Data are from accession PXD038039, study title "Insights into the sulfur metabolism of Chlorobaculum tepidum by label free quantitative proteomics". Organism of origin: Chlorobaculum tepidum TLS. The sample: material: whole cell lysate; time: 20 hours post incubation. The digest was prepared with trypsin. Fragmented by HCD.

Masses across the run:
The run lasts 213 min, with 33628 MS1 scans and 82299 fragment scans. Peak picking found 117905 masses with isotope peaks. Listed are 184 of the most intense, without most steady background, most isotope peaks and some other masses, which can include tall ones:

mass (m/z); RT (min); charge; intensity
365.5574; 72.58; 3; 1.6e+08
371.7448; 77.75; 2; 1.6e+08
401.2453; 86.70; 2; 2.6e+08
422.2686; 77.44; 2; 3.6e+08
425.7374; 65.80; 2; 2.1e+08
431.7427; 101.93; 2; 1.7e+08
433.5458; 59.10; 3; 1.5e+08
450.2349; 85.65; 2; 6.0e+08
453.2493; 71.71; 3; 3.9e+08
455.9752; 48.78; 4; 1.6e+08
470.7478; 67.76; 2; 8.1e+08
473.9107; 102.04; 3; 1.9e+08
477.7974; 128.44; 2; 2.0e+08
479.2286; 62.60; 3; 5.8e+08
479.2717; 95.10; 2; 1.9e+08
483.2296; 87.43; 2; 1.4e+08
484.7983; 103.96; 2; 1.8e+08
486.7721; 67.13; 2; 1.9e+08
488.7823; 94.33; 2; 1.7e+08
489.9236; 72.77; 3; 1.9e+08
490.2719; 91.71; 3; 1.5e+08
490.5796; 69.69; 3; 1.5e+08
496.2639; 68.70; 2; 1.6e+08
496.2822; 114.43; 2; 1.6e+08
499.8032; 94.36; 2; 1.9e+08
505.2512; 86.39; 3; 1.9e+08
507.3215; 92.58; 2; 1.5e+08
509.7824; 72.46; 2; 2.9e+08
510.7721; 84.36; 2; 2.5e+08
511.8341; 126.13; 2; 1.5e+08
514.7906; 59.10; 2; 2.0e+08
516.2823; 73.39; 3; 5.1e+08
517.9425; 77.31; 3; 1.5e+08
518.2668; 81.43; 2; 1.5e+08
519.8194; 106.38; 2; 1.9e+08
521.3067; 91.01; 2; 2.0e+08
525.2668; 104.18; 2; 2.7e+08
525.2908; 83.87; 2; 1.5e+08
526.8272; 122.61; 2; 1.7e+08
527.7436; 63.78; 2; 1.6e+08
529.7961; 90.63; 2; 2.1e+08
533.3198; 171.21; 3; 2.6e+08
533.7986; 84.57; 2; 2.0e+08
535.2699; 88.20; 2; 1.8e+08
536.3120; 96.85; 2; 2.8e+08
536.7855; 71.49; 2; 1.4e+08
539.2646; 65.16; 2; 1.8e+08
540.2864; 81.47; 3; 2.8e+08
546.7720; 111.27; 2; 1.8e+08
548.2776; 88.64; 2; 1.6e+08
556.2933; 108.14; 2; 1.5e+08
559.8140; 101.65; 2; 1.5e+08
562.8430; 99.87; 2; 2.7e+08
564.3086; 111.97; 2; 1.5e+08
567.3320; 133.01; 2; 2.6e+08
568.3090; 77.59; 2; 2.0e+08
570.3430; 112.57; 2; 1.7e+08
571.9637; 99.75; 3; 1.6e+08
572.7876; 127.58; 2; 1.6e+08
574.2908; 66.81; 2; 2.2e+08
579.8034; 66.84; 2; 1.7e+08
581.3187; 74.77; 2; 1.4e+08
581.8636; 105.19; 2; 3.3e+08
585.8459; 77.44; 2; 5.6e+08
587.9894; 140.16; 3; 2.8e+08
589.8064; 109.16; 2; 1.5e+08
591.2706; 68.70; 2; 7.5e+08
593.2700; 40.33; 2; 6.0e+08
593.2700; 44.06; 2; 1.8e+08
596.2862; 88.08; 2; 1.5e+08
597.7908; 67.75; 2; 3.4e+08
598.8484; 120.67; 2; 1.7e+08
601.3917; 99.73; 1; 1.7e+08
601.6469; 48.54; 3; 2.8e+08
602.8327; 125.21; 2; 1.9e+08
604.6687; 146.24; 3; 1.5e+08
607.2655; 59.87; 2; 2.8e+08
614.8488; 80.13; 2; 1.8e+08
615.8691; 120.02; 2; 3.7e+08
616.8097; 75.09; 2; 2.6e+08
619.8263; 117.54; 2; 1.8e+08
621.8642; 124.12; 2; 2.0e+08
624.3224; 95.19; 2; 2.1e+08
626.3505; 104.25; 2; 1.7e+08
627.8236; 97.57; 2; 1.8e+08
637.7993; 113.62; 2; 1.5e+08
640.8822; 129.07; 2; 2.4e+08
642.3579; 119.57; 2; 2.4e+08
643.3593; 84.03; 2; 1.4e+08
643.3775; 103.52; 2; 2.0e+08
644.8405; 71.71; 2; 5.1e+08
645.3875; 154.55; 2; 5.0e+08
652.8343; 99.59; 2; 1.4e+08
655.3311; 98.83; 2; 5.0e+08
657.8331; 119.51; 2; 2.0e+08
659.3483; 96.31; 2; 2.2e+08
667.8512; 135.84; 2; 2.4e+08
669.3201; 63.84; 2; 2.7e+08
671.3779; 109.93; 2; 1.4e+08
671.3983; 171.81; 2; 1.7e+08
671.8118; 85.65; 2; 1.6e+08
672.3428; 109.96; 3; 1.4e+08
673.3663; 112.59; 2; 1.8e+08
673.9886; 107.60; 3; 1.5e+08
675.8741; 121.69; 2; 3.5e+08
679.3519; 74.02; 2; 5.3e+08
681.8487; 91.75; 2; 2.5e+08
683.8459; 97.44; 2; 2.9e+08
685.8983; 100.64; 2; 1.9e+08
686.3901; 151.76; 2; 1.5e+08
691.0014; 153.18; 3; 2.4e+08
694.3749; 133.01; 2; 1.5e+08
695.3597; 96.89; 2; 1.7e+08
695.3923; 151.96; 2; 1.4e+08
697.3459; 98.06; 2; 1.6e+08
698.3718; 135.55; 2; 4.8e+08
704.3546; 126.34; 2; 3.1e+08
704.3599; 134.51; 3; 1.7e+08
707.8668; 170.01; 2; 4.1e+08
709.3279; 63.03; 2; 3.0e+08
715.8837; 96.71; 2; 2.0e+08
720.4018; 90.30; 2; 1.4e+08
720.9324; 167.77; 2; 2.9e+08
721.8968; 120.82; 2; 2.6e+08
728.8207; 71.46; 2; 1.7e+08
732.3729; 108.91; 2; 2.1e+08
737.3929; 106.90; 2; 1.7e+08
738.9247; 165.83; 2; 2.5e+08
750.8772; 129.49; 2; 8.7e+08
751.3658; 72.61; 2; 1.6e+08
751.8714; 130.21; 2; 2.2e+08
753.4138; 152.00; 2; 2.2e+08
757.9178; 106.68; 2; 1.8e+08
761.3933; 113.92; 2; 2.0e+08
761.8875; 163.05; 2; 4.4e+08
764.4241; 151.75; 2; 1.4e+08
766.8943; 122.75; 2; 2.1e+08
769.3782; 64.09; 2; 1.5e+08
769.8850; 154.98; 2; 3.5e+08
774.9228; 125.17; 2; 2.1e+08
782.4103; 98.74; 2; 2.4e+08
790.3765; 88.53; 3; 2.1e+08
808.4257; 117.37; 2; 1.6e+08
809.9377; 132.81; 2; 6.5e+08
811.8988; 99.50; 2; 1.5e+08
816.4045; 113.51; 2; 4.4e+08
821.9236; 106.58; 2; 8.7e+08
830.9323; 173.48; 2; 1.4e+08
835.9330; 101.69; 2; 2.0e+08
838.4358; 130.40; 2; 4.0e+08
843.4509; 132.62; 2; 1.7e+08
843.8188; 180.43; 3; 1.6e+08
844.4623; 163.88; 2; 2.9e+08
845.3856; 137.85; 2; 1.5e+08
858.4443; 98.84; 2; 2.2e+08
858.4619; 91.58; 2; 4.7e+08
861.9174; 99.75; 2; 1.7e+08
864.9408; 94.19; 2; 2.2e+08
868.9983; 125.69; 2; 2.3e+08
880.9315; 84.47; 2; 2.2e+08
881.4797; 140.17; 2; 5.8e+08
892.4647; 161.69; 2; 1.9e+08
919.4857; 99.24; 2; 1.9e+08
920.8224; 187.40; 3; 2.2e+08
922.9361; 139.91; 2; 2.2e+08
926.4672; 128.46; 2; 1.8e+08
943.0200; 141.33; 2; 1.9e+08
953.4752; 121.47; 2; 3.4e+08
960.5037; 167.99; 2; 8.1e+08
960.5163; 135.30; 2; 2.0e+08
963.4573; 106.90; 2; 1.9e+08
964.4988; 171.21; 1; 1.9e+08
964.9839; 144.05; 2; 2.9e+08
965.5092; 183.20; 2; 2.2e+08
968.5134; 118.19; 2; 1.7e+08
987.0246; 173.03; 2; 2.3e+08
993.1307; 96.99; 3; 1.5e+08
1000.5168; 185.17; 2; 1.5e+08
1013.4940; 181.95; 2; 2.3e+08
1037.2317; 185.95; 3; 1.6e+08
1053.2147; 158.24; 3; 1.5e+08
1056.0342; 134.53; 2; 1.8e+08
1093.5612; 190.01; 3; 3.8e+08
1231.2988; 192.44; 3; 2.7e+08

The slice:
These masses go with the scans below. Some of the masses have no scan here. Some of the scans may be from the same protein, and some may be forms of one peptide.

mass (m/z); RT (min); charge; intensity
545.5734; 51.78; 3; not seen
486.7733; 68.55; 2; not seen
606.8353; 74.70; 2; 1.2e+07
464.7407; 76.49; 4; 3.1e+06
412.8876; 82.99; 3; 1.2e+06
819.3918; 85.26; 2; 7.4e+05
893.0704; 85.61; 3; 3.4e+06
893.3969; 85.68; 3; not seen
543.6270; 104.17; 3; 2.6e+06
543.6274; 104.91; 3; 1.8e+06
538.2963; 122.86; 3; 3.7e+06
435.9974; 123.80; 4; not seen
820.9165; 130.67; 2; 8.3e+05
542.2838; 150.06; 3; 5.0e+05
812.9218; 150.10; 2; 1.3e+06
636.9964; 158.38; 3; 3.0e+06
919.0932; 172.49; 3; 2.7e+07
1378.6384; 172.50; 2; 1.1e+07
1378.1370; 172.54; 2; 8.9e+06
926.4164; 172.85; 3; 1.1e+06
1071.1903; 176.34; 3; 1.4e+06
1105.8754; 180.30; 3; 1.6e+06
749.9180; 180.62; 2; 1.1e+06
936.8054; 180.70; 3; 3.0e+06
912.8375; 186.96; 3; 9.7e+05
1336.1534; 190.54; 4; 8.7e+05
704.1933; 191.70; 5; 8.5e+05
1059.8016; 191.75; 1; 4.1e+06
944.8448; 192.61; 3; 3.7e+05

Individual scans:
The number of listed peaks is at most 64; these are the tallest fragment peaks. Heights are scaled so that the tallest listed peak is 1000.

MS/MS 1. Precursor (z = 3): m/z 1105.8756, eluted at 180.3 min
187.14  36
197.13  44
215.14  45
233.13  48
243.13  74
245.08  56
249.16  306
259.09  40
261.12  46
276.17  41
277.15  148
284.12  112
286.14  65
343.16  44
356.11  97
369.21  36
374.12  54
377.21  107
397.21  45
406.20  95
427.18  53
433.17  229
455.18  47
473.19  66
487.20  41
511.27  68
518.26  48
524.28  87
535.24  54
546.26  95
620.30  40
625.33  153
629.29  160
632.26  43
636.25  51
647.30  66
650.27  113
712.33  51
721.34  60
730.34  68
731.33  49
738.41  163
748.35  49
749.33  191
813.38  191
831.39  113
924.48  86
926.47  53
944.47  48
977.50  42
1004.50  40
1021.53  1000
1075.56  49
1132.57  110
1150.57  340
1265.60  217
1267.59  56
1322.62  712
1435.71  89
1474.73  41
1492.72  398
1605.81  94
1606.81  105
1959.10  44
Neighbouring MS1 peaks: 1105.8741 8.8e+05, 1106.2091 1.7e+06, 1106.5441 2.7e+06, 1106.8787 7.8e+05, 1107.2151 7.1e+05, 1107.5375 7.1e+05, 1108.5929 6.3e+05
Ion assignments: y2 +TR at 276.17, y3 +T at 377.21, y4 +F at 524.28, y5 +T at 625.33, y6 +I at 738.41, y8 +GE at 924.48, y9 +P at 1021.53, y9++ at 511.27, y10 +E at 1150.57, y11 +D at 1265.60, y12 +G at 1322.62, y13 +I at 1435.71, y14 +G at 1492.72, y15 +L at 1605.81, b2 +YI at 277.15, b3 +E at 406.20, b4 +E at 535.24, b5 +D at 650.27, b6 +V at 749.33, y9-NH3 at 1004.50, y10-H2O at 1132.57, b5-H2O at 632.26, a2 at 249.16, a6 at 721.34, LT-CO internal at 187.14, VP internal at 197.13, LT internal at 215.14, PY-CO internal at 233.13, IE internal at 243.13, ED internal at 245.08, EE internal at 259.09, PY internal at 261.12, EPG internal at 284.12, GDL internal at 286.14, GIGD internal at 343.16, EED-H2O internal at 356.11, EED internal at 374.12, PGEI internal at 397.21, PYGD internal at 433.17, EEDV internal at 473.19, IEED internal at 487.20, PYGDL internal at 546.26, PYGDLT internal at 647.30, y15 13C at 1606.81
Rank 1: YIEEDVPYGDLTTTLLGIGDEPGEITFTTR, 0.99

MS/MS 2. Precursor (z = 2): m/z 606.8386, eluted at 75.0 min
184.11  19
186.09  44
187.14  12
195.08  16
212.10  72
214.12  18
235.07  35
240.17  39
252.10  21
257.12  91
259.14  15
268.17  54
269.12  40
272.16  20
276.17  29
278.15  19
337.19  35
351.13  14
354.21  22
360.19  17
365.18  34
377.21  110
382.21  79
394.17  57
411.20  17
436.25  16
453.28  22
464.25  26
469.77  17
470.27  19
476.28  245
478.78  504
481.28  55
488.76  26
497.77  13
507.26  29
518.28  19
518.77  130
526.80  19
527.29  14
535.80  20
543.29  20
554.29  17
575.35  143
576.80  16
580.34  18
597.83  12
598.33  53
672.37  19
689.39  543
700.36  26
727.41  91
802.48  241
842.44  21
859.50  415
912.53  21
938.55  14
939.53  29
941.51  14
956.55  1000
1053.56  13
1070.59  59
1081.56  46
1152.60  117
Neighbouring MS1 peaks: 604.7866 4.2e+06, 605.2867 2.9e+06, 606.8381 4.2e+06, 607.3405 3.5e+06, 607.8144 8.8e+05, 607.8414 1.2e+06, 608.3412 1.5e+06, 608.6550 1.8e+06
Ion assignments: y2 +TR at 276.17, y3 +T at 377.21, y4 +V at 476.28, y5 +V at 575.35, y6 +N at 689.39, y7 +I at 802.48, y8 +G at 859.50, y9 +P at 956.55, y9++ at 478.78, y10 +N at 1070.59, y10++ at 535.80, b3 +AAN at 257.12, b5 +PG at 411.20, y2-NH3 at 259.14, y3-NH3 at 360.19, y6-NH3 at 672.37, y9-H2O at 938.55, y9-NH3 at 939.53, y9-H2O++ at 469.77, y9-NH3++ at 470.27, y10-NH3 at 1053.56, y10-H2O++ at 526.80, y10-NH3++ at 527.29, b5-NH3 at 394.17, b6-NH3 at 507.26, precursor-H2O++ at 597.83, precursor-NH3++ at 598.33, NP-CO internal at 184.11, AN internal at 186.09, NP internal at 212.10, NV internal at 214.12, PGI internal at 268.17, NPG internal at 269.12, NPGI internal at 382.21, PGINV internal at 481.28, PGINVV internal at 580.34
Rank 1: AANPGINVVTTR, 0.99
Likely interfering peptide: SAIVDPTPGVTR [z=2] - b3 at 272.16, y7 at 727.41, y8 at 842.44, y9 at 941.51

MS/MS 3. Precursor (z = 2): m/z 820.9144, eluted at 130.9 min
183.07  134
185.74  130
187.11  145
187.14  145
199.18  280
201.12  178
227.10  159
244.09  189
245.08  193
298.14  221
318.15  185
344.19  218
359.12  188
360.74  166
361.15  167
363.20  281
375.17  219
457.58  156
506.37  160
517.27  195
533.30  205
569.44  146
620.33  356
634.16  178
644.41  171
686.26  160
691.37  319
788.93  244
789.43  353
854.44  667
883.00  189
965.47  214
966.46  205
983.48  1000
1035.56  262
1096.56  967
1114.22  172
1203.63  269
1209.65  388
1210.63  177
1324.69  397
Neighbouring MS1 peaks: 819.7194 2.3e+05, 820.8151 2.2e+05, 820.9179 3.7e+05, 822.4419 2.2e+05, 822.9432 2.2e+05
Ion assignments: y3 +STR at 363.20, y5 +GI at 533.30, y6 +S at 620.33, y7 +A at 691.37, y8 +Y at 854.44, y9 +E at 983.48, y10 +L at 1096.56, y11 +L at 1209.65, b3 +VAM(ox) at 318.15, y9-H2O at 965.47, y9-NH3 at 966.46, IS internal at 201.12, M(ox)NL internal at 375.17
Rank 1: VAM(ox)NLLEYASGISTR, 0.90

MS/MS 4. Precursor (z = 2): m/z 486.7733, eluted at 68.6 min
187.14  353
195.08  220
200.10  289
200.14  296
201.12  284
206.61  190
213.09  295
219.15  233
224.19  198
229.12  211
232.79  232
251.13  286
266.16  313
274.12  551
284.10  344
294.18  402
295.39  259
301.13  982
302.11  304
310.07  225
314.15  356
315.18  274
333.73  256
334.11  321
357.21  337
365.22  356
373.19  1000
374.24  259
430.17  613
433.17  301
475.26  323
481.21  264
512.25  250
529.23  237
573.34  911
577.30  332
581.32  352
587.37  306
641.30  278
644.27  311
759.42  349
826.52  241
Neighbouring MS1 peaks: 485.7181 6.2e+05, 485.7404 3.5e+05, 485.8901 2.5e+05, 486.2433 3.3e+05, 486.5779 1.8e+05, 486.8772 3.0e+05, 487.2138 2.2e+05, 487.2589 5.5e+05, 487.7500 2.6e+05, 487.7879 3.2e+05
Ion assignments: no assignments
Rank 1: not identified

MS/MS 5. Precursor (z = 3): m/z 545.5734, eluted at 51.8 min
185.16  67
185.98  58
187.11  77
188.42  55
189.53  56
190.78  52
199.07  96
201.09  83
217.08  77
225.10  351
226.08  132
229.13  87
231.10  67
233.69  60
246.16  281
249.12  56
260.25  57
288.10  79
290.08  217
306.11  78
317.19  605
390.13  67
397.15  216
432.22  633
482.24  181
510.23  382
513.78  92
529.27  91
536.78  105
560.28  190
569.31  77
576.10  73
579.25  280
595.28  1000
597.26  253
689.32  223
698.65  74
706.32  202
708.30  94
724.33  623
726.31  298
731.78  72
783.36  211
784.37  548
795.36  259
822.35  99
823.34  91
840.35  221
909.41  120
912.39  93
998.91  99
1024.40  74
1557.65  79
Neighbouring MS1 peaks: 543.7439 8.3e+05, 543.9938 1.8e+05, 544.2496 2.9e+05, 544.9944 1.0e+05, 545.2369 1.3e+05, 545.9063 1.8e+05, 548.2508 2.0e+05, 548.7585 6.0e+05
Ion assignments: y2 +AR at 246.16, y3 +A at 317.19, y4 +D at 432.22, y5 +Y at 595.28, y6 +E at 724.33, y7 +A at 795.36, y8 +N at 909.41, b2 +SH at 225.10, b4 +GD at 397.15, b5 +L at 510.23, b6 +S at 597.26, b7 +E at 726.31, b8 +N at 840.35, y2-NH3 at 229.13, y6-H2O at 706.32, b6-H2O at 579.25, b7-H2O at 708.30, b8-H2O at 822.35, a5 at 482.24, SE-H2O internal at 199.07, AE internal at 201.09, SE internal at 217.08
Rank 1: SHGDLSENAEYDAAR, 0.99

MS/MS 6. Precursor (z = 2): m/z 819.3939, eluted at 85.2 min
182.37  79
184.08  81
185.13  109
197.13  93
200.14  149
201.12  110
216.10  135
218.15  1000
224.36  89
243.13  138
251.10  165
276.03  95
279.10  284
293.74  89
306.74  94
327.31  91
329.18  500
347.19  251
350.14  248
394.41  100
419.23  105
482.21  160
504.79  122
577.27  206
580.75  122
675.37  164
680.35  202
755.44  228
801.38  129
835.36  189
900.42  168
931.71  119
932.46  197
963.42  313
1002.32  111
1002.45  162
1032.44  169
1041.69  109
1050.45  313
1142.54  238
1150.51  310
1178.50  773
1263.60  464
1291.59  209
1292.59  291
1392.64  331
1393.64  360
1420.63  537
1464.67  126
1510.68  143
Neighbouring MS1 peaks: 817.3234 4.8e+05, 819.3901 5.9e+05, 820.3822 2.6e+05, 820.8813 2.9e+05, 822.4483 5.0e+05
Ion assignments: y2 +AK at 218.15, y3 +E at 347.19, y6 +SQL at 675.37, y12++ at 680.35, b2 +YD at 279.10, b3 +A at 350.14, b5 +AR at 577.27, b7 +EE at 835.36, b8 +Q at 963.42, b8++ at 482.21, b9 +S at 1050.45, b10 +Q at 1178.50, b11 +L at 1291.59, b12 +E at 1420.63, y2-H2O at 200.14, y2-NH3 at 201.12, y3-H2O at 329.18, b9-H2O at 1032.44, b10-H2O++ at 580.75, a2 at 251.10, a10 at 1150.51, a11 at 1263.60, a12 at 1392.64, QS internal at 216.10, LE internal at 243.13, b11 13C at 1292.59, a12 13C at 1393.64
Rank 1: YDAAREEQSQLEAK, 0.99

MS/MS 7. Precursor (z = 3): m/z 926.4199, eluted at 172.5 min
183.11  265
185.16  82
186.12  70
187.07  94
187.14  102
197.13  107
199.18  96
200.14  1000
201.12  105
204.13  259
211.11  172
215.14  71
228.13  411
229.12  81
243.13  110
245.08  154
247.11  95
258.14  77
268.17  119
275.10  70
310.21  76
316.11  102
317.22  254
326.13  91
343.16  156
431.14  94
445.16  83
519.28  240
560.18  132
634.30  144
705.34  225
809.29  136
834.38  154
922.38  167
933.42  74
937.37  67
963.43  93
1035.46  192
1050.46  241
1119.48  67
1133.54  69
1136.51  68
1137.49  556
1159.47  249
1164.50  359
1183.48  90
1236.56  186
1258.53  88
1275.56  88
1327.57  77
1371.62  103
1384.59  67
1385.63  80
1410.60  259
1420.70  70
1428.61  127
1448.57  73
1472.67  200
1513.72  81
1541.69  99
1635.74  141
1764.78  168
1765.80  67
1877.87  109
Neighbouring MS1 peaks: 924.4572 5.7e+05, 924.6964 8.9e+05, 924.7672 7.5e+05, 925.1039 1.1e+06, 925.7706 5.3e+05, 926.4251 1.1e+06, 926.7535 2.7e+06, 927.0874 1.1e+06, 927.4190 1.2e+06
Ion assignments: y2 +GK at 204.13, y3 +L at 317.22, y5 +SD at 519.28, y6 +D at 634.30, y7 +A at 705.34, y8 +E at 834.38, y9 +E at 963.43, y10 +S at 1050.46, y11 +S at 1137.49, y12 +V at 1236.56, y16 at 1764.78, y17 +I at 1877.87, y23++ at 1275.56, b2 +NL at 228.13, b3 +D at 343.16, b10 at 1164.50, b11 +Y at 1327.57, b12 +T at 1428.61, b13 +L at 1541.69, y2-H2O at 186.12, y11-H2O at 1119.48, b2-NH3 at 211.11, b3-NH3 at 326.13, b12-H2O at 1410.60, a2 at 200.14, a10 at 1136.51, DA internal at 187.07, TL-CO internal at 187.14, TL-H2O internal at 197.13, LD-CO internal at 201.12, TL internal at 215.14, LD internal at 229.12, EI internal at 243.13, ED internal at 245.08, DAE internal at 316.11, DAED internal at 431.14, AEDE internal at 445.16
Rank 1: NLDAEDEIIEYTLVSSEEADSDLGK with a sodium ion in place of a proton (+21.982 Da); the site is not settled, 0.90

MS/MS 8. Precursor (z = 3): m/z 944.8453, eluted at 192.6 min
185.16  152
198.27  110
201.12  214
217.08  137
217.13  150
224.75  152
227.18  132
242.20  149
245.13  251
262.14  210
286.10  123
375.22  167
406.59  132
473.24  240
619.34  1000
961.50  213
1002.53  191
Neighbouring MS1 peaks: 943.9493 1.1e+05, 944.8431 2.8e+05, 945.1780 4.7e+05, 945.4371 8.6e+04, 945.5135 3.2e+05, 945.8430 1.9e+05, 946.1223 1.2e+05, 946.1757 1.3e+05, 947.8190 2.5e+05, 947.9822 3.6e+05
Ion assignments: y2 +DK at 262.14, y3 +L at 375.22, y5 +PF at 619.34, y9 at 961.50, LS internal at 201.12, SE internal at 217.08, PF-CO internal at 217.13, IL internal at 227.18, PF internal at 245.13, LDPF internal at 473.24
Rank 1: LGLSESILVFSQHTVFLGGLDPFLDK, 0.60

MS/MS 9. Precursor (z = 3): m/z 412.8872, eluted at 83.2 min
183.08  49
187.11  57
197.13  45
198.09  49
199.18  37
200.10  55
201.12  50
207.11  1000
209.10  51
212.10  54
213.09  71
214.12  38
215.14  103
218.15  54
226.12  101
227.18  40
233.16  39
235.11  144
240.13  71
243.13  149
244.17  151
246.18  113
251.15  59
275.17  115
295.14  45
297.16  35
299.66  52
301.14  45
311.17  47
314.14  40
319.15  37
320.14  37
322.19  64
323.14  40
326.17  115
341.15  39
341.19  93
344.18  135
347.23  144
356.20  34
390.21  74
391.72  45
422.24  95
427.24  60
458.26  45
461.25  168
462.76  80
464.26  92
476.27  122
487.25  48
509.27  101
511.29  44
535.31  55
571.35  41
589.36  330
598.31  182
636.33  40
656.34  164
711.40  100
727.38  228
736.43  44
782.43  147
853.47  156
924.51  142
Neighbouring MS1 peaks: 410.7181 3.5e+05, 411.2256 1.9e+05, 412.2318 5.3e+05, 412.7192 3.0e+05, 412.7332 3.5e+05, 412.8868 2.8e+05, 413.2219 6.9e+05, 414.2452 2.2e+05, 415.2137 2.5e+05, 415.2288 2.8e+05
Ion assignments: y3 +GWK at 390.21, y4 +A at 461.25, y5 +H at 598.31, y5++ at 299.66, y6 +L at 711.40, y6++ at 356.20, y7 +A at 782.43, y7++ at 391.72, y8 +A at 853.47, y8++ at 427.24, y9 +A at 924.51, y9++ at 462.76, y10++ +P at 511.29, y10+++ at 341.19, b3-H2O at 198.09, b4-H2O at 295.14, AAA internal at 214.12, GPA internal at 226.12, PAA internal at 240.13, GPAA internal at 297.16, PAAA internal at 311.17, ALH internal at 322.19
Rank 1: ASGPAAALHAGWK, 0.99
Likely interfering peptide: SFLETVK [z=2] - b2 at 235.11, y2 at 246.18, y3 at 347.23, y4 at 476.27, y5 at 589.36, y6 at 736.43

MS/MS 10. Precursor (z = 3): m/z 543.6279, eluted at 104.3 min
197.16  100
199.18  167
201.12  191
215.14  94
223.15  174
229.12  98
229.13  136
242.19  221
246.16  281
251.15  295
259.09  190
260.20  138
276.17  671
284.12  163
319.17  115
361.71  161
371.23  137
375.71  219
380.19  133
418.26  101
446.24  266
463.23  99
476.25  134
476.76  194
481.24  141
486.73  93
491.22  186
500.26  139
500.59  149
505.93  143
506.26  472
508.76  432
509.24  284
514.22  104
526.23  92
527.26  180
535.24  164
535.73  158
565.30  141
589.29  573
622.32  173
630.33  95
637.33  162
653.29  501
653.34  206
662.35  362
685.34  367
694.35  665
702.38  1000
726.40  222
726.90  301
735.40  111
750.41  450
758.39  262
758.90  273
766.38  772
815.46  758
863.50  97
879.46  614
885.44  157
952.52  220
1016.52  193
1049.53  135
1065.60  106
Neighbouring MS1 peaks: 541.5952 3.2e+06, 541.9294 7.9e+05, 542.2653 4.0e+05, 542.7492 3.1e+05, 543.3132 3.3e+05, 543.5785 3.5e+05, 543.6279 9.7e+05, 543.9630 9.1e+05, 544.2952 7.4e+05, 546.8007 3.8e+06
Ion assignments: y2 +TR at 276.17, y4 +TE at 506.26, y5 +M(ox) at 653.29, y6 +L at 766.38, y7 +L at 879.46, y8 +H at 1016.52, y8++ at 508.76, y9++ +L at 565.30, y11++ +EE at 694.35, y12++ +K at 758.39, y12+++ at 505.93, b2 +LK at 242.19, b3 +E at 371.23, b6 +ELH at 750.41, b6++ at 375.71, b7 +L at 863.50, y5-CH4SO at 589.29, y6-CH4SO at 702.38, y7-CH4SO at 815.46, y8-CH4SO at 952.52, y8-CH4SO++ at 476.76, y9-CH4SO at 1065.60, y11-CH4SO++ at 662.35, y11-H2O++ at 685.34, y12-CH4SO++ at 726.40, ELH internal at 380.19, EELH internal at 509.24, y12-CH4SO++ 13C at 726.90, y12++ 13C at 758.90
Rank 1: LKEELHLLM(ox)TETR, 0.99

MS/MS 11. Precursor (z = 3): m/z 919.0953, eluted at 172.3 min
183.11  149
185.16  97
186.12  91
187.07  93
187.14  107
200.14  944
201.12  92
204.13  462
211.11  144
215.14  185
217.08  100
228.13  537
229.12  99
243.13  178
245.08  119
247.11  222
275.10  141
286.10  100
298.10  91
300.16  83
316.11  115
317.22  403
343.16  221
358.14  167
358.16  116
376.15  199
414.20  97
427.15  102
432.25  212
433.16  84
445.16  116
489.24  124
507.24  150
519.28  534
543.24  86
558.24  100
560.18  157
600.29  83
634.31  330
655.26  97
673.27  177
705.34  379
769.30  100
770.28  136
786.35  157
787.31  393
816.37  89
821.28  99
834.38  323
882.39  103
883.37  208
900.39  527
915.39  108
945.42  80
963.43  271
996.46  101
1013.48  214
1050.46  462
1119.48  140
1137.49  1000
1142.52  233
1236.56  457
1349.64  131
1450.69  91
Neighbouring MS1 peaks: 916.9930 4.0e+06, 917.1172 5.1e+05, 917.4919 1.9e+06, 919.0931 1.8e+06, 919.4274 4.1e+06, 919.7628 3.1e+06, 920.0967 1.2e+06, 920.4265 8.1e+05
Relative to scan 7, this peptide measures about 21.97 Da lighter. Recurring here: that scan's y5, y6, y7, y8, y9, y10, y11 and y12. Shifted by that mass: scan 7's b10 to 1142.52.
Ion assignments: y2 +GK at 204.13, y3 +L at 317.22, y4 +D at 432.25, y5 +S at 519.28, y6 +D at 634.31, y7 +A at 705.34, y8 +E at 834.38, y9 +E at 963.43, y10 +S at 1050.46, y11 +S at 1137.49, y12 +V at 1236.56, y13 +L at 1349.64, y14 +T at 1450.69, b2 +NL at 228.13, b3 +D at 343.16, b4 +A at 414.20, b5 +E at 543.24, b7 +DE at 787.31, b8 +I at 900.39, b9 +I at 1013.48, b10 +E at 1142.52, y2-H2O at 186.12, y8-H2O at 816.37, y9-H2O at 945.42, y11-H2O at 1119.48, b2-NH3 at 211.11, b7-H2O at 769.30, b7-NH3 at 770.28, b8-H2O at 882.39, b8-NH3 at 883.37, b9-NH3 at 996.46, a2 at 200.14, DA internal at 187.07, TL-CO internal at 187.14, LD-CO internal at 201.12, TL internal at 215.14, SE internal at 217.08, LD internal at 229.12, EI internal at 243.13, ED internal at 245.08, DAE-H2O internal at 298.10, LDA internal at 300.16, DAE internal at 316.11, DEI internal at 358.16, SSEE internal at 433.16, AEDE internal at 445.16, IEYT internal at 507.24
Rank 1: NLDAEDEIIEYTLVSSEEADSDLGK, 0.99

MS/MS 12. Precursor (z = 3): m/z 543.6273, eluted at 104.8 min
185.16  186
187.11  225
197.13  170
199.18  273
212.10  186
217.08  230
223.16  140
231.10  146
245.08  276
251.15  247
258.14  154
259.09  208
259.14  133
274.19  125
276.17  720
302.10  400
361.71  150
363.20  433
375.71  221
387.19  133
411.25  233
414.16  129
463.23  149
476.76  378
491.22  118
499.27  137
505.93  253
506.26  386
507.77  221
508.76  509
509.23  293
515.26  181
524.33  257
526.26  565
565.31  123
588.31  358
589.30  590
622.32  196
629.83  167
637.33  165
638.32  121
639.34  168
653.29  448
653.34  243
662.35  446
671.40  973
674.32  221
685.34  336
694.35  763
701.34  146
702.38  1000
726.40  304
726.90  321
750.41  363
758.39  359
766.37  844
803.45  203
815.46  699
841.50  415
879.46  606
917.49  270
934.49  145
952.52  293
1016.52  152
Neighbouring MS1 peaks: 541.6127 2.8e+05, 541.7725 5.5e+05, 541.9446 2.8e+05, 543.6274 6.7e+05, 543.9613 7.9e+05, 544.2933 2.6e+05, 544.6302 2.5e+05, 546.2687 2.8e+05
The same precursor as scan 10. The peaks in common include that scan's y6, y7, y8, y8++, y9++, y11++, y12++ and y12+++.
Ion assignments: y2 +TR at 276.17, y4 +TE at 506.26, y5 +M(ox) at 653.29, y6 +L at 766.37, y7 +L at 879.46, y8 +H at 1016.52, y8++ at 508.76, y9++ +L at 565.31, y10++ +E at 629.83, y11++ +E at 694.35, y12++ +K at 758.39, y12+++ at 505.93, b6 at 750.41, b6++ at 375.71, y2-NH3 at 259.14, y5-CH4SO at 589.30, y6-CH4SO at 702.38, y7-CH4SO at 815.46, y8-CH4SO at 952.52, y8-CH4SO++ at 476.76, y11-CH4SO++ at 662.35, y11-H2O++ at 685.34, y12-CH4SO++ at 726.40, KEE internal at 387.19, EELH internal at 509.23, y12-CH4SO++ 13C at 726.90
Rank 1: LKEELHLLM(ox)TETR, 0.99

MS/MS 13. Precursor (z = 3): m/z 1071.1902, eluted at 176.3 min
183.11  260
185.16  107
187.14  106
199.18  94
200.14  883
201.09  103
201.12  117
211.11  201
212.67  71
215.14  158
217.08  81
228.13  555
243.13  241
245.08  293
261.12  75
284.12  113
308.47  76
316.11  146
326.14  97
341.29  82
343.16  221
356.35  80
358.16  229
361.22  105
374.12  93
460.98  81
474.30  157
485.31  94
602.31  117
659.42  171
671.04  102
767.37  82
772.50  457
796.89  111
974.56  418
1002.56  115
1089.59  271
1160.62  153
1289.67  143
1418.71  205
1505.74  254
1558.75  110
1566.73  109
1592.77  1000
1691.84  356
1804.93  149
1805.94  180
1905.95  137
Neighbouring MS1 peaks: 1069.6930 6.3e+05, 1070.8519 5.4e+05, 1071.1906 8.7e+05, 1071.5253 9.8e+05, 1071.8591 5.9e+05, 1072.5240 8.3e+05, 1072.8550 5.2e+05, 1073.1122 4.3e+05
Ion assignments: y3 +SVR at 361.22, y4 +I at 474.30, y6 +GK at 659.42, y7 +L at 772.50, y9 +SD at 974.56, y10 +D at 1089.59, y11 +A at 1160.62, y12 +E at 1289.67, y13 +E at 1418.71, y14 +S at 1505.74, y15 +S at 1592.77, y15++ at 796.89, y16 +V at 1691.84, y17 +L at 1804.93, b2 +NL at 228.13, b3 +D at 343.16, b2-NH3 at 211.11, b3-NH3 at 326.14, a2 at 200.14, IS-H2O internal at 183.11, TL-CO internal at 187.14, AE internal at 201.09, IS internal at 201.12, TL internal at 215.14, SE internal at 217.08, EI internal at 243.13, ED internal at 245.08, DAE internal at 316.11, DEI internal at 358.16, EDE internal at 374.12, y17 13C at 1805.94
Rank 1: NLDAEDEIIEYTLVSSEEADSDLGKISVR via the M+1 peak, 0.99

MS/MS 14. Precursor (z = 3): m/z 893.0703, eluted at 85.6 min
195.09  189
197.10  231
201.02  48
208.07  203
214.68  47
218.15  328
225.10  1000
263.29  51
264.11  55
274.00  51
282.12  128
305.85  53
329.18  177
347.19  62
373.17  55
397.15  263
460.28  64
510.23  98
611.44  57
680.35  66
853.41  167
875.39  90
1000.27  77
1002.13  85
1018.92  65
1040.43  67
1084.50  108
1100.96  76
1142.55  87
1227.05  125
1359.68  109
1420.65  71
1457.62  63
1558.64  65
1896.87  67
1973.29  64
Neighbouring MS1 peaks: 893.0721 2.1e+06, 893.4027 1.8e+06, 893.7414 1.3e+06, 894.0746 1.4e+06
Relative to scan 6, the neutral mass is about 1039.42 Da heavier. Shared peaks include that scan's y2, y3 and y12++.
Ion assignments: y2 +AK at 218.15, y3 +E at 347.19, y4 +L at 460.28, y12 at 1359.68, y12++ at 680.35, y19++ at 1084.50, y22++ +GDL at 1227.05, b2 +SH at 225.10, b3 +G at 282.12, b4 +D at 397.15, b5 +L at 510.23, b10 at 1040.43, y3-H2O at 329.18, b3-H2O at 264.11, b20-NH3++ at 1100.96, a2 at 197.10, HG internal at 195.09, GDLS internal at 373.17
Rank 1: SHGDLSENAEYDAAREEQSQLEAK, 0.90

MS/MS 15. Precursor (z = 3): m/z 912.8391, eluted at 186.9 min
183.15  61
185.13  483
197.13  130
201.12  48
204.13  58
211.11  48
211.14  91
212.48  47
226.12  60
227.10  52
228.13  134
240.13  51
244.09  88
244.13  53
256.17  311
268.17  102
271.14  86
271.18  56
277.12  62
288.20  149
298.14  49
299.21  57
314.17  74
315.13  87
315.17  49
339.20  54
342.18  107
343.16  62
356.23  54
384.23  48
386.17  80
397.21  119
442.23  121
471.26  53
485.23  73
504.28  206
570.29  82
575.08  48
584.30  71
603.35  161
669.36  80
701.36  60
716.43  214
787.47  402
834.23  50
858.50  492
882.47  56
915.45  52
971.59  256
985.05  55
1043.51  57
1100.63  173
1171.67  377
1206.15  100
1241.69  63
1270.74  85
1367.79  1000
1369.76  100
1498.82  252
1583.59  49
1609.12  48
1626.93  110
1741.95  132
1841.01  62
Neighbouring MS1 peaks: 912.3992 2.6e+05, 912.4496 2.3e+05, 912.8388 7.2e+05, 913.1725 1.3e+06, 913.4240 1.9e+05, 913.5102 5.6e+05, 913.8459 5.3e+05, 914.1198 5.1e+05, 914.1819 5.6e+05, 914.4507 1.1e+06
Ion assignments: y2 +IR at 288.20, y4 +SE at 504.28, y5 +V at 603.35, y6 +L at 716.43, y7 +A at 787.47, y8 +A at 858.50, y9 +L at 971.59, y10 +E at 1100.63, y11 +A at 1171.67, y12 +V at 1270.74, y13 +P at 1367.79, y14 +M at 1498.82, y15 +K at 1626.93, y16 +D at 1741.95, y17 +V at 1841.01, y18++ +Q at 985.05, b2 +IA at 185.13, b3 +A at 256.17, b5 +AG at 384.23, b7 +AD at 570.29, b8 +V at 669.36, y2-NH3 at 271.18, y4-NH3++ at 244.13, a5 at 356.23, PV internal at 197.13, VQ internal at 228.13, GAD internal at 244.09, PVA internal at 268.17, AAAG internal at 271.14, DVV internal at 314.17, AGAD internal at 315.13, QVD internal at 343.16, PVAE internal at 397.21, DVVQ internal at 442.23, QVDK internal at 471.26
Rank 1: IAAAGADVVQVDKMPVAELAALVSEIR, 0.99

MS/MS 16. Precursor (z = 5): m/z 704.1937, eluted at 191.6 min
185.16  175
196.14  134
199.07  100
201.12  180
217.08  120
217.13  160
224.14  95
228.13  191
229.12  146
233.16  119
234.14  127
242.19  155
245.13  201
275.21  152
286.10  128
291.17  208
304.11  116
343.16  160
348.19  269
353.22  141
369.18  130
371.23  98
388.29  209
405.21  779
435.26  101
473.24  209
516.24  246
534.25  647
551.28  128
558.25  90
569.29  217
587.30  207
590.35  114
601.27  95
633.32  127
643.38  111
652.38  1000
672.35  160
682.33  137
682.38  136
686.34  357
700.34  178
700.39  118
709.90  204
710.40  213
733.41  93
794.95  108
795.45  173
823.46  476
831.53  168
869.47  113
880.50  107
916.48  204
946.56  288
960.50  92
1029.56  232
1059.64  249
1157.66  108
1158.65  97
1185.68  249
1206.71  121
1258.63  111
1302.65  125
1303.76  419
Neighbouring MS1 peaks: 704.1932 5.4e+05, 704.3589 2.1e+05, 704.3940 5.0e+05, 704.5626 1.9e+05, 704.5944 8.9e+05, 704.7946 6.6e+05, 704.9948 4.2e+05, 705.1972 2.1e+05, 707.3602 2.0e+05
Ion assignments: y2 +KK at 275.21, y3 +L at 388.29, y5 +SD at 590.35, y7 +KL at 831.53, y8 +D at 946.56, y9 +L at 1059.64, y10 +F at 1206.71, y11 +P at 1303.76, y11++ at 652.38, y11+++ at 435.26, y12++ +D at 709.90, y14++ +GL at 794.95, y15++ +G at 823.46, b4 at 371.23, b6 +ES at 587.30, b7 +I at 700.39, y11-H2O++ at 643.38, b4-H2O at 353.22, b6-H2O at 569.29, b7-H2O at 682.38, b8-H2O at 795.45, LGG internal at 228.13, SES-H2O internal at 286.10, SES internal at 304.11, GGLD internal at 343.16, LDPF internal at 473.24, y12++ 13C at 710.40
Rank 1: LGLSESILVFSQHTVFLGGLDPFLDKLSDLKK, 0.90

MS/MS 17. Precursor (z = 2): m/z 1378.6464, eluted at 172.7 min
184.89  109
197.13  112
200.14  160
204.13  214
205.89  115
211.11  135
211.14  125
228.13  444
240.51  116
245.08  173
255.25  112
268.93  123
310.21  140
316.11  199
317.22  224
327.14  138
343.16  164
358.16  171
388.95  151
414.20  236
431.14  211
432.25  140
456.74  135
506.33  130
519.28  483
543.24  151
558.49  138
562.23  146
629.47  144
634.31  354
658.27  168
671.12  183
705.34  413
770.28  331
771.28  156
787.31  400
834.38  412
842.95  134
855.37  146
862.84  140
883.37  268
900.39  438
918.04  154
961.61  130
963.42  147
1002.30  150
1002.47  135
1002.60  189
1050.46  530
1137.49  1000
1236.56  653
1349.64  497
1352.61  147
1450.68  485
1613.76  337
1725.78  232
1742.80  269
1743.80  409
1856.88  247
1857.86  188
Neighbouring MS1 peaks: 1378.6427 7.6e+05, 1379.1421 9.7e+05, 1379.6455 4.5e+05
Ion assignments: y2 +GK at 204.13, y3 +L at 317.22, y4 +D at 432.25, y5 +S at 519.28, y6 +D at 634.31, y7 +A at 705.34, y8 +E at 834.38, y9 +E at 963.42, y10 +S at 1050.46, y11 +S at 1137.49, y12 +V at 1236.56, y13 +L at 1349.64, y14 +T at 1450.68, y15 +Y at 1613.76, y16 +E at 1742.80, b2 +NL at 228.13, b3 +D at 343.16, b4 +A at 414.20, b5 +E at 543.24, b6 +D at 658.27, b7 +E at 787.31, b8 +I at 900.39, y16-NH3 at 1725.78, b2-NH3 at 211.11, b7-NH3 at 770.28, b8-NH3 at 883.37, a2 at 200.14, ED internal at 245.08, DAE internal at 316.11, DEI internal at 358.16, DAED internal at 431.14, y16 13C at 1743.80
Rank 1: NLDAEDEIIEYTLVSSEEADSDLGK via the M+1 peak, 0.90

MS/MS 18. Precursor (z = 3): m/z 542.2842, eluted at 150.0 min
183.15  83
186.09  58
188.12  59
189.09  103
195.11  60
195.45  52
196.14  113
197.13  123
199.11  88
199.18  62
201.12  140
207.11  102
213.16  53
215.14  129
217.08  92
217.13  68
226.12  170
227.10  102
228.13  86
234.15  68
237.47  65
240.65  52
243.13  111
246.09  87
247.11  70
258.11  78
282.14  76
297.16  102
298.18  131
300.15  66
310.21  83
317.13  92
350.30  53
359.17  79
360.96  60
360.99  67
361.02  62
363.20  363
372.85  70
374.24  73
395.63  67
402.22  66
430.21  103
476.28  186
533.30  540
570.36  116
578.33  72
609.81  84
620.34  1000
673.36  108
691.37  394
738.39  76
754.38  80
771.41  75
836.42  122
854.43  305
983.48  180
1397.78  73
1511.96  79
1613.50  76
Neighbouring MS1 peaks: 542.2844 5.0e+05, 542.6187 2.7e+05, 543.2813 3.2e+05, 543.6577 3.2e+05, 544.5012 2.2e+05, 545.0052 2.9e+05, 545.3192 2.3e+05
Compared with scan 3, this peptide measures about 15.98 Da lighter. Recurring here: scan 3's y3, y5, y6, y7, y8 and y9.
Ion assignments: y3 +STR at 363.20, y4 +I at 476.28, y5 +G at 533.30, y6 +S at 620.34, y7 +A at 691.37, y8 +Y at 854.43, y9 +E at 983.48, b7 at 771.41, y7-H2O at 673.36, y8-H2O at 836.42, b7-NH3 at 754.38, ST internal at 189.09, IS internal at 201.12, LE-CO internal at 215.14, NL internal at 228.13, LE internal at 243.13, MN internal at 246.09, AMN internal at 317.13, MNL internal at 359.17, AMNL internal at 430.21
Rank 1: VAMNLLEYASGISTR, 0.99

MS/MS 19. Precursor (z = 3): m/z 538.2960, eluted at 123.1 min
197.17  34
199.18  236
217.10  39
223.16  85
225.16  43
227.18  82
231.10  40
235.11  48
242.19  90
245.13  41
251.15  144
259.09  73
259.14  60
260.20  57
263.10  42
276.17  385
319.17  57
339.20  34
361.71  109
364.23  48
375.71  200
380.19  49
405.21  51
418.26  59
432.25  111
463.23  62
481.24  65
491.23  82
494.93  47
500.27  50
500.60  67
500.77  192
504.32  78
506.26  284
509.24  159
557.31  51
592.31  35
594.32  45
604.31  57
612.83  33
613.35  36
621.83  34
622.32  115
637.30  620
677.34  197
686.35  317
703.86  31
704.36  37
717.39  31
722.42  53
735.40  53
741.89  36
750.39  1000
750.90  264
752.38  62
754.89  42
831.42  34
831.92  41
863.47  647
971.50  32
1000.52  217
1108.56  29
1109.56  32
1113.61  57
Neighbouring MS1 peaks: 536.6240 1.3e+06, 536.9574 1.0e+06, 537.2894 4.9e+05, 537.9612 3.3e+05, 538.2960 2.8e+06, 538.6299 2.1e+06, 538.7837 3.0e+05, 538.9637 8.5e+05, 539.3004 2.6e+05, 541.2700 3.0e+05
Compared with scan 12, the neutral mass is about 15.99 Da lighter. Shared peaks include scan 12's b6++, y2 and y4. Moved by the same mass, divided by the ion's charge: scan 12's y5 to 637.30, y6 to 750.39, y7 to 863.47, y8 to 1000.52, y8++ to 500.77.
Ion assignments: y2 +TR at 276.17, y3 +E at 405.21, y4 +T at 506.26, y5 +M at 637.30, y6 +L at 750.39, y7 +L at 863.47, y8 +H at 1000.52, y8++ at 500.77, y9 +L at 1113.61, y9++ at 557.31, y10++ +E at 621.83, y11++ +E at 686.35, y12+++ +K at 500.60, b2 +LK at 242.19, b4 +EE at 500.27, b5 +L at 613.35, b6++ +H at 375.71, b7++ +L at 432.25, y2-NH3 at 259.14, y10-H2O++ at 612.83, y11-H2O++ at 677.34, y12-NH3++ at 741.89, b2-NH3 at 225.16, LL-CO internal at 199.18, LH-CO internal at 223.16, LL internal at 227.18, TE internal at 231.10, LH internal at 251.15, EE internal at 259.09, LHL internal at 364.23, ELH internal at 380.19, EELH internal at 509.24
Rank 1: LKEELHLLMTETR, 0.99

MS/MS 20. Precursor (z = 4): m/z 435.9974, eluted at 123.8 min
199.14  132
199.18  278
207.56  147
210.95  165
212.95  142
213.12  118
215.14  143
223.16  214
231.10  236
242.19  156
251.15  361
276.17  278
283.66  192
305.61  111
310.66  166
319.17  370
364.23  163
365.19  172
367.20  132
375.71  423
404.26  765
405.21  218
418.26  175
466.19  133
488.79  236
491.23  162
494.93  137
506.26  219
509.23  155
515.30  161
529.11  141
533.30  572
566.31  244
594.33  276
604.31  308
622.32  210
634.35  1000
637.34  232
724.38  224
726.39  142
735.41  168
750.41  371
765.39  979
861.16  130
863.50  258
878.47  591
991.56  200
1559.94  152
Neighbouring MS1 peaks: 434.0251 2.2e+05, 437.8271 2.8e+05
Relative to scan 19, the neutral mass is about 128.09 Da heavier. Recurring here: scan 19's b2 and b6++. Moved by the same mass: scan 19's y2 to 404.26 (y3 here), y3 to 533.30 (y4 here), y4 to 634.35 (y5 here), y5 to 765.39 (y6 here), y6 to 878.47 (y7 here).
Ion assignments: y3 +TRK at 404.26, y4 +E at 533.30, y5 +T at 634.35, y6 +M at 765.39, y7 +L at 878.47, y8 +L at 991.56, b2 +LK at 242.19, b6 at 750.41, b6++ at 375.71, b7 +L at 863.50, b8++ +L at 488.79, y4-H2O at 515.30, b6-NH3++ at 367.20, LH-CO internal at 223.16, TE internal at 231.10, LH internal at 251.15, LHL internal at 364.23, EELH internal at 509.23
Rank 1: LKEELHLLMTETRK, 0.98

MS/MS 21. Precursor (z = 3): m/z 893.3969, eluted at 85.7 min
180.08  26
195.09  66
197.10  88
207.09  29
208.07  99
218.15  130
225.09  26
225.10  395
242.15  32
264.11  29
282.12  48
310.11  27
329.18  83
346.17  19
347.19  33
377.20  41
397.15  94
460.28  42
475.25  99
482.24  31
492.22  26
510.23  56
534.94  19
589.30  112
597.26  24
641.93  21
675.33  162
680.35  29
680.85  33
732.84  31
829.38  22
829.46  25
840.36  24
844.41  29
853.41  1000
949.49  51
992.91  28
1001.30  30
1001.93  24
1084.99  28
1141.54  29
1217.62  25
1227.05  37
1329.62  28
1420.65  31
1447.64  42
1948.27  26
Ion assignments: y2 +AK at 218.15, y3 +E at 347.19, y4 +L at 460.28, y10 at 1217.62, y12++ +AA at 680.35, y19++ at 1084.99, y20++ +L at 1141.54, b2 +SH at 225.10, b3 +G at 282.12, b4 +D at 397.15, b5 +L at 510.23, b6 +S at 597.26, y3-H2O at 329.18, b2-H2O at 207.09, b3-H2O at 264.11, b5-H2O at 492.22, a2 at 197.10, a5 at 482.24, HGD internal at 310.11, y12++ 13C at 680.85
Rank 1: SHGDLSEN(deam)AEYDAAREEQSQLEAK, 0.45; SHGDLSENAEYDAAREEQSQ(deam)LEAK, 0.20; SHGDLSENAEYDAAREEQSQLEAK via the M+1 peak, 0.10

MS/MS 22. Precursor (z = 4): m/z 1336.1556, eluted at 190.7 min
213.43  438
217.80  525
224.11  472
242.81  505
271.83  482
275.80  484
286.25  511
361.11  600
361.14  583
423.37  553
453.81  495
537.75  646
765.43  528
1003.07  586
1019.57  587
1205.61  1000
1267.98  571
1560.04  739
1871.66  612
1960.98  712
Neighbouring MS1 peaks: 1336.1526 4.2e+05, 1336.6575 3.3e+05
Ion assignments: no assignments
Rank 1: no confident match

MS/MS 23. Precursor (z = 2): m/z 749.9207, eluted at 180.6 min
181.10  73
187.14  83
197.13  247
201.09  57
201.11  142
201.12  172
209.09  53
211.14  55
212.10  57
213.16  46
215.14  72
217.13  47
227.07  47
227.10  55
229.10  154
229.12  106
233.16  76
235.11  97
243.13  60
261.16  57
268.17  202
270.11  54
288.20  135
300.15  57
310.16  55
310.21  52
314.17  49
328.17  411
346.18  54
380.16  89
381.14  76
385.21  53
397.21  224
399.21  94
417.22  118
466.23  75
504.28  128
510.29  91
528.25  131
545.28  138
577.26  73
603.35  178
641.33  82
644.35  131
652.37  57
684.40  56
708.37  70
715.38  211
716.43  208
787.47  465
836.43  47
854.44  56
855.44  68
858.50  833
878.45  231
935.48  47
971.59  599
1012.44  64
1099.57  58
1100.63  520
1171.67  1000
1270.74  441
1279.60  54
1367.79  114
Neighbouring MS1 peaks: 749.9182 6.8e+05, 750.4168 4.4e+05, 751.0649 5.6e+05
Relative to scan 15, the neutral mass is about 1237.67 Da lighter. The peaks in common include that scan's y6, y7, y8, y9, y10, y11, y12 and y13.
Ion assignments: y2 +IR at 288.20, y4 +SE at 504.28, y5 +V at 603.35, y6 +L at 716.43, y7 +A at 787.47, y8 +A at 858.50, y9 +L at 971.59, y10 +E at 1100.63, y11 +A at 1171.67, y12 +V at 1270.74, y13 +P at 1367.79, y13++ at 684.40, b2 +MP at 229.10, b3 +V at 328.17, b4 +A at 399.21, b5 +E at 528.25, b6 +L at 641.33, b3-H2O at 310.16, a2 at 201.11, PV internal at 197.13, AE internal at 201.09, LV internal at 213.16, EL-CO internal at 215.14, EL internal at 243.13, PVA internal at 268.17, VAE internal at 300.15, AEL internal at 314.17, AELA internal at 385.21, PVAE internal at 397.21, PVAEL internal at 510.29
Rank 1: MPVAELAALVSEIR, 0.99

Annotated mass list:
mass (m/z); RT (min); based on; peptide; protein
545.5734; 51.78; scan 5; SHGDLSENAEYDAAR; greA
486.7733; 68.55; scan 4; unassigned; -
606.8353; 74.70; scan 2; AANPGINVVTTR; modD
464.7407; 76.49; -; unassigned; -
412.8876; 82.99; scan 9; ASGPAAALHAGWK; modD
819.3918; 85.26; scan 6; YDAAREEQSQLEAK; greA
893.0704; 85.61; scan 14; SHGDLSENAEYDAAREEQSQLEAK; greA
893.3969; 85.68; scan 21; SHGDLSEN(deam)AEYDAAREEQSQLEAK (only a guess); greA, if the peptide is right
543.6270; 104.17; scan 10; LKEELHLLM(ox)TETR; greA
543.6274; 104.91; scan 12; LKEELHLLM(ox)TETR; greA
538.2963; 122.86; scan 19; LKEELHLLMTETR; greA
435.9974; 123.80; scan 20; LKEELHLLMTETRK; greA
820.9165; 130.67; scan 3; VAM(ox)NLLEYASGISTR; modD
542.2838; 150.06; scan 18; VAMNLLEYASGISTR; modD
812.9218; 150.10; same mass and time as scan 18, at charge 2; VAMNLLEYASGISTR; modD
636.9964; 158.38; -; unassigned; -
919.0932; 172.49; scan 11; NLDAEDEIIEYTLVSSEEADSDLGK; greA
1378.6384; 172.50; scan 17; NLDAEDEIIEYTLVSSEEADSDLGK via the M+1 peak; greA
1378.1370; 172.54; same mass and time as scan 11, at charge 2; NLDAEDEIIEYTLVSSEEADSDLGK; greA
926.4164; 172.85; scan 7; NLDAEDEIIEYTLVSSEEADSDLGK plus a sodium ion in place of a proton (+21.982 Da), site not determined; greA
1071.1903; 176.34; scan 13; NLDAEDEIIEYTLVSSEEADSDLGKISVR via the M+1 peak; greA
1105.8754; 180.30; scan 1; YIEEDVPYGDLTTTLLGIGDEPGEITFTTR; modD
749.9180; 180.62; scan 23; MPVAELAALVSEIR; modD
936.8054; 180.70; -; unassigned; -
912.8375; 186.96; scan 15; IAAAGADVVQVDKMPVAELAALVSEIR; modD
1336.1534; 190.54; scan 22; unassigned; -
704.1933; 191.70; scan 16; LGLSESILVFSQHTVFLGGLDPFLDKLSDLKK; modD
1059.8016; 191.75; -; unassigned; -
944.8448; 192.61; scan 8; LGLSESILVFSQHTVFLGGLDPFLDK (uncertain); modD, if the peptide is right

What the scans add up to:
- Scans 1, 2, 3, 9, 15, 16, 18 and 23: 7 peptides of Putative pyrophosphorylase ModD (modD, Q8KF78). These scans cover residues 13-42, 83-110, 120-131, 155-186 and 206-232 of its 285 residues. Scan 8 may belong here too.
- Scans 5, 6, 7, 10, 11, 12, 13, 14, 17, 19 and 20: 7 peptides of Transcription elongation factor GreA (greA, Q8KCH5). These scans cover residues 15-28, 39-62 and 96-124 of its 159 residues. Scan 21 may belong here too.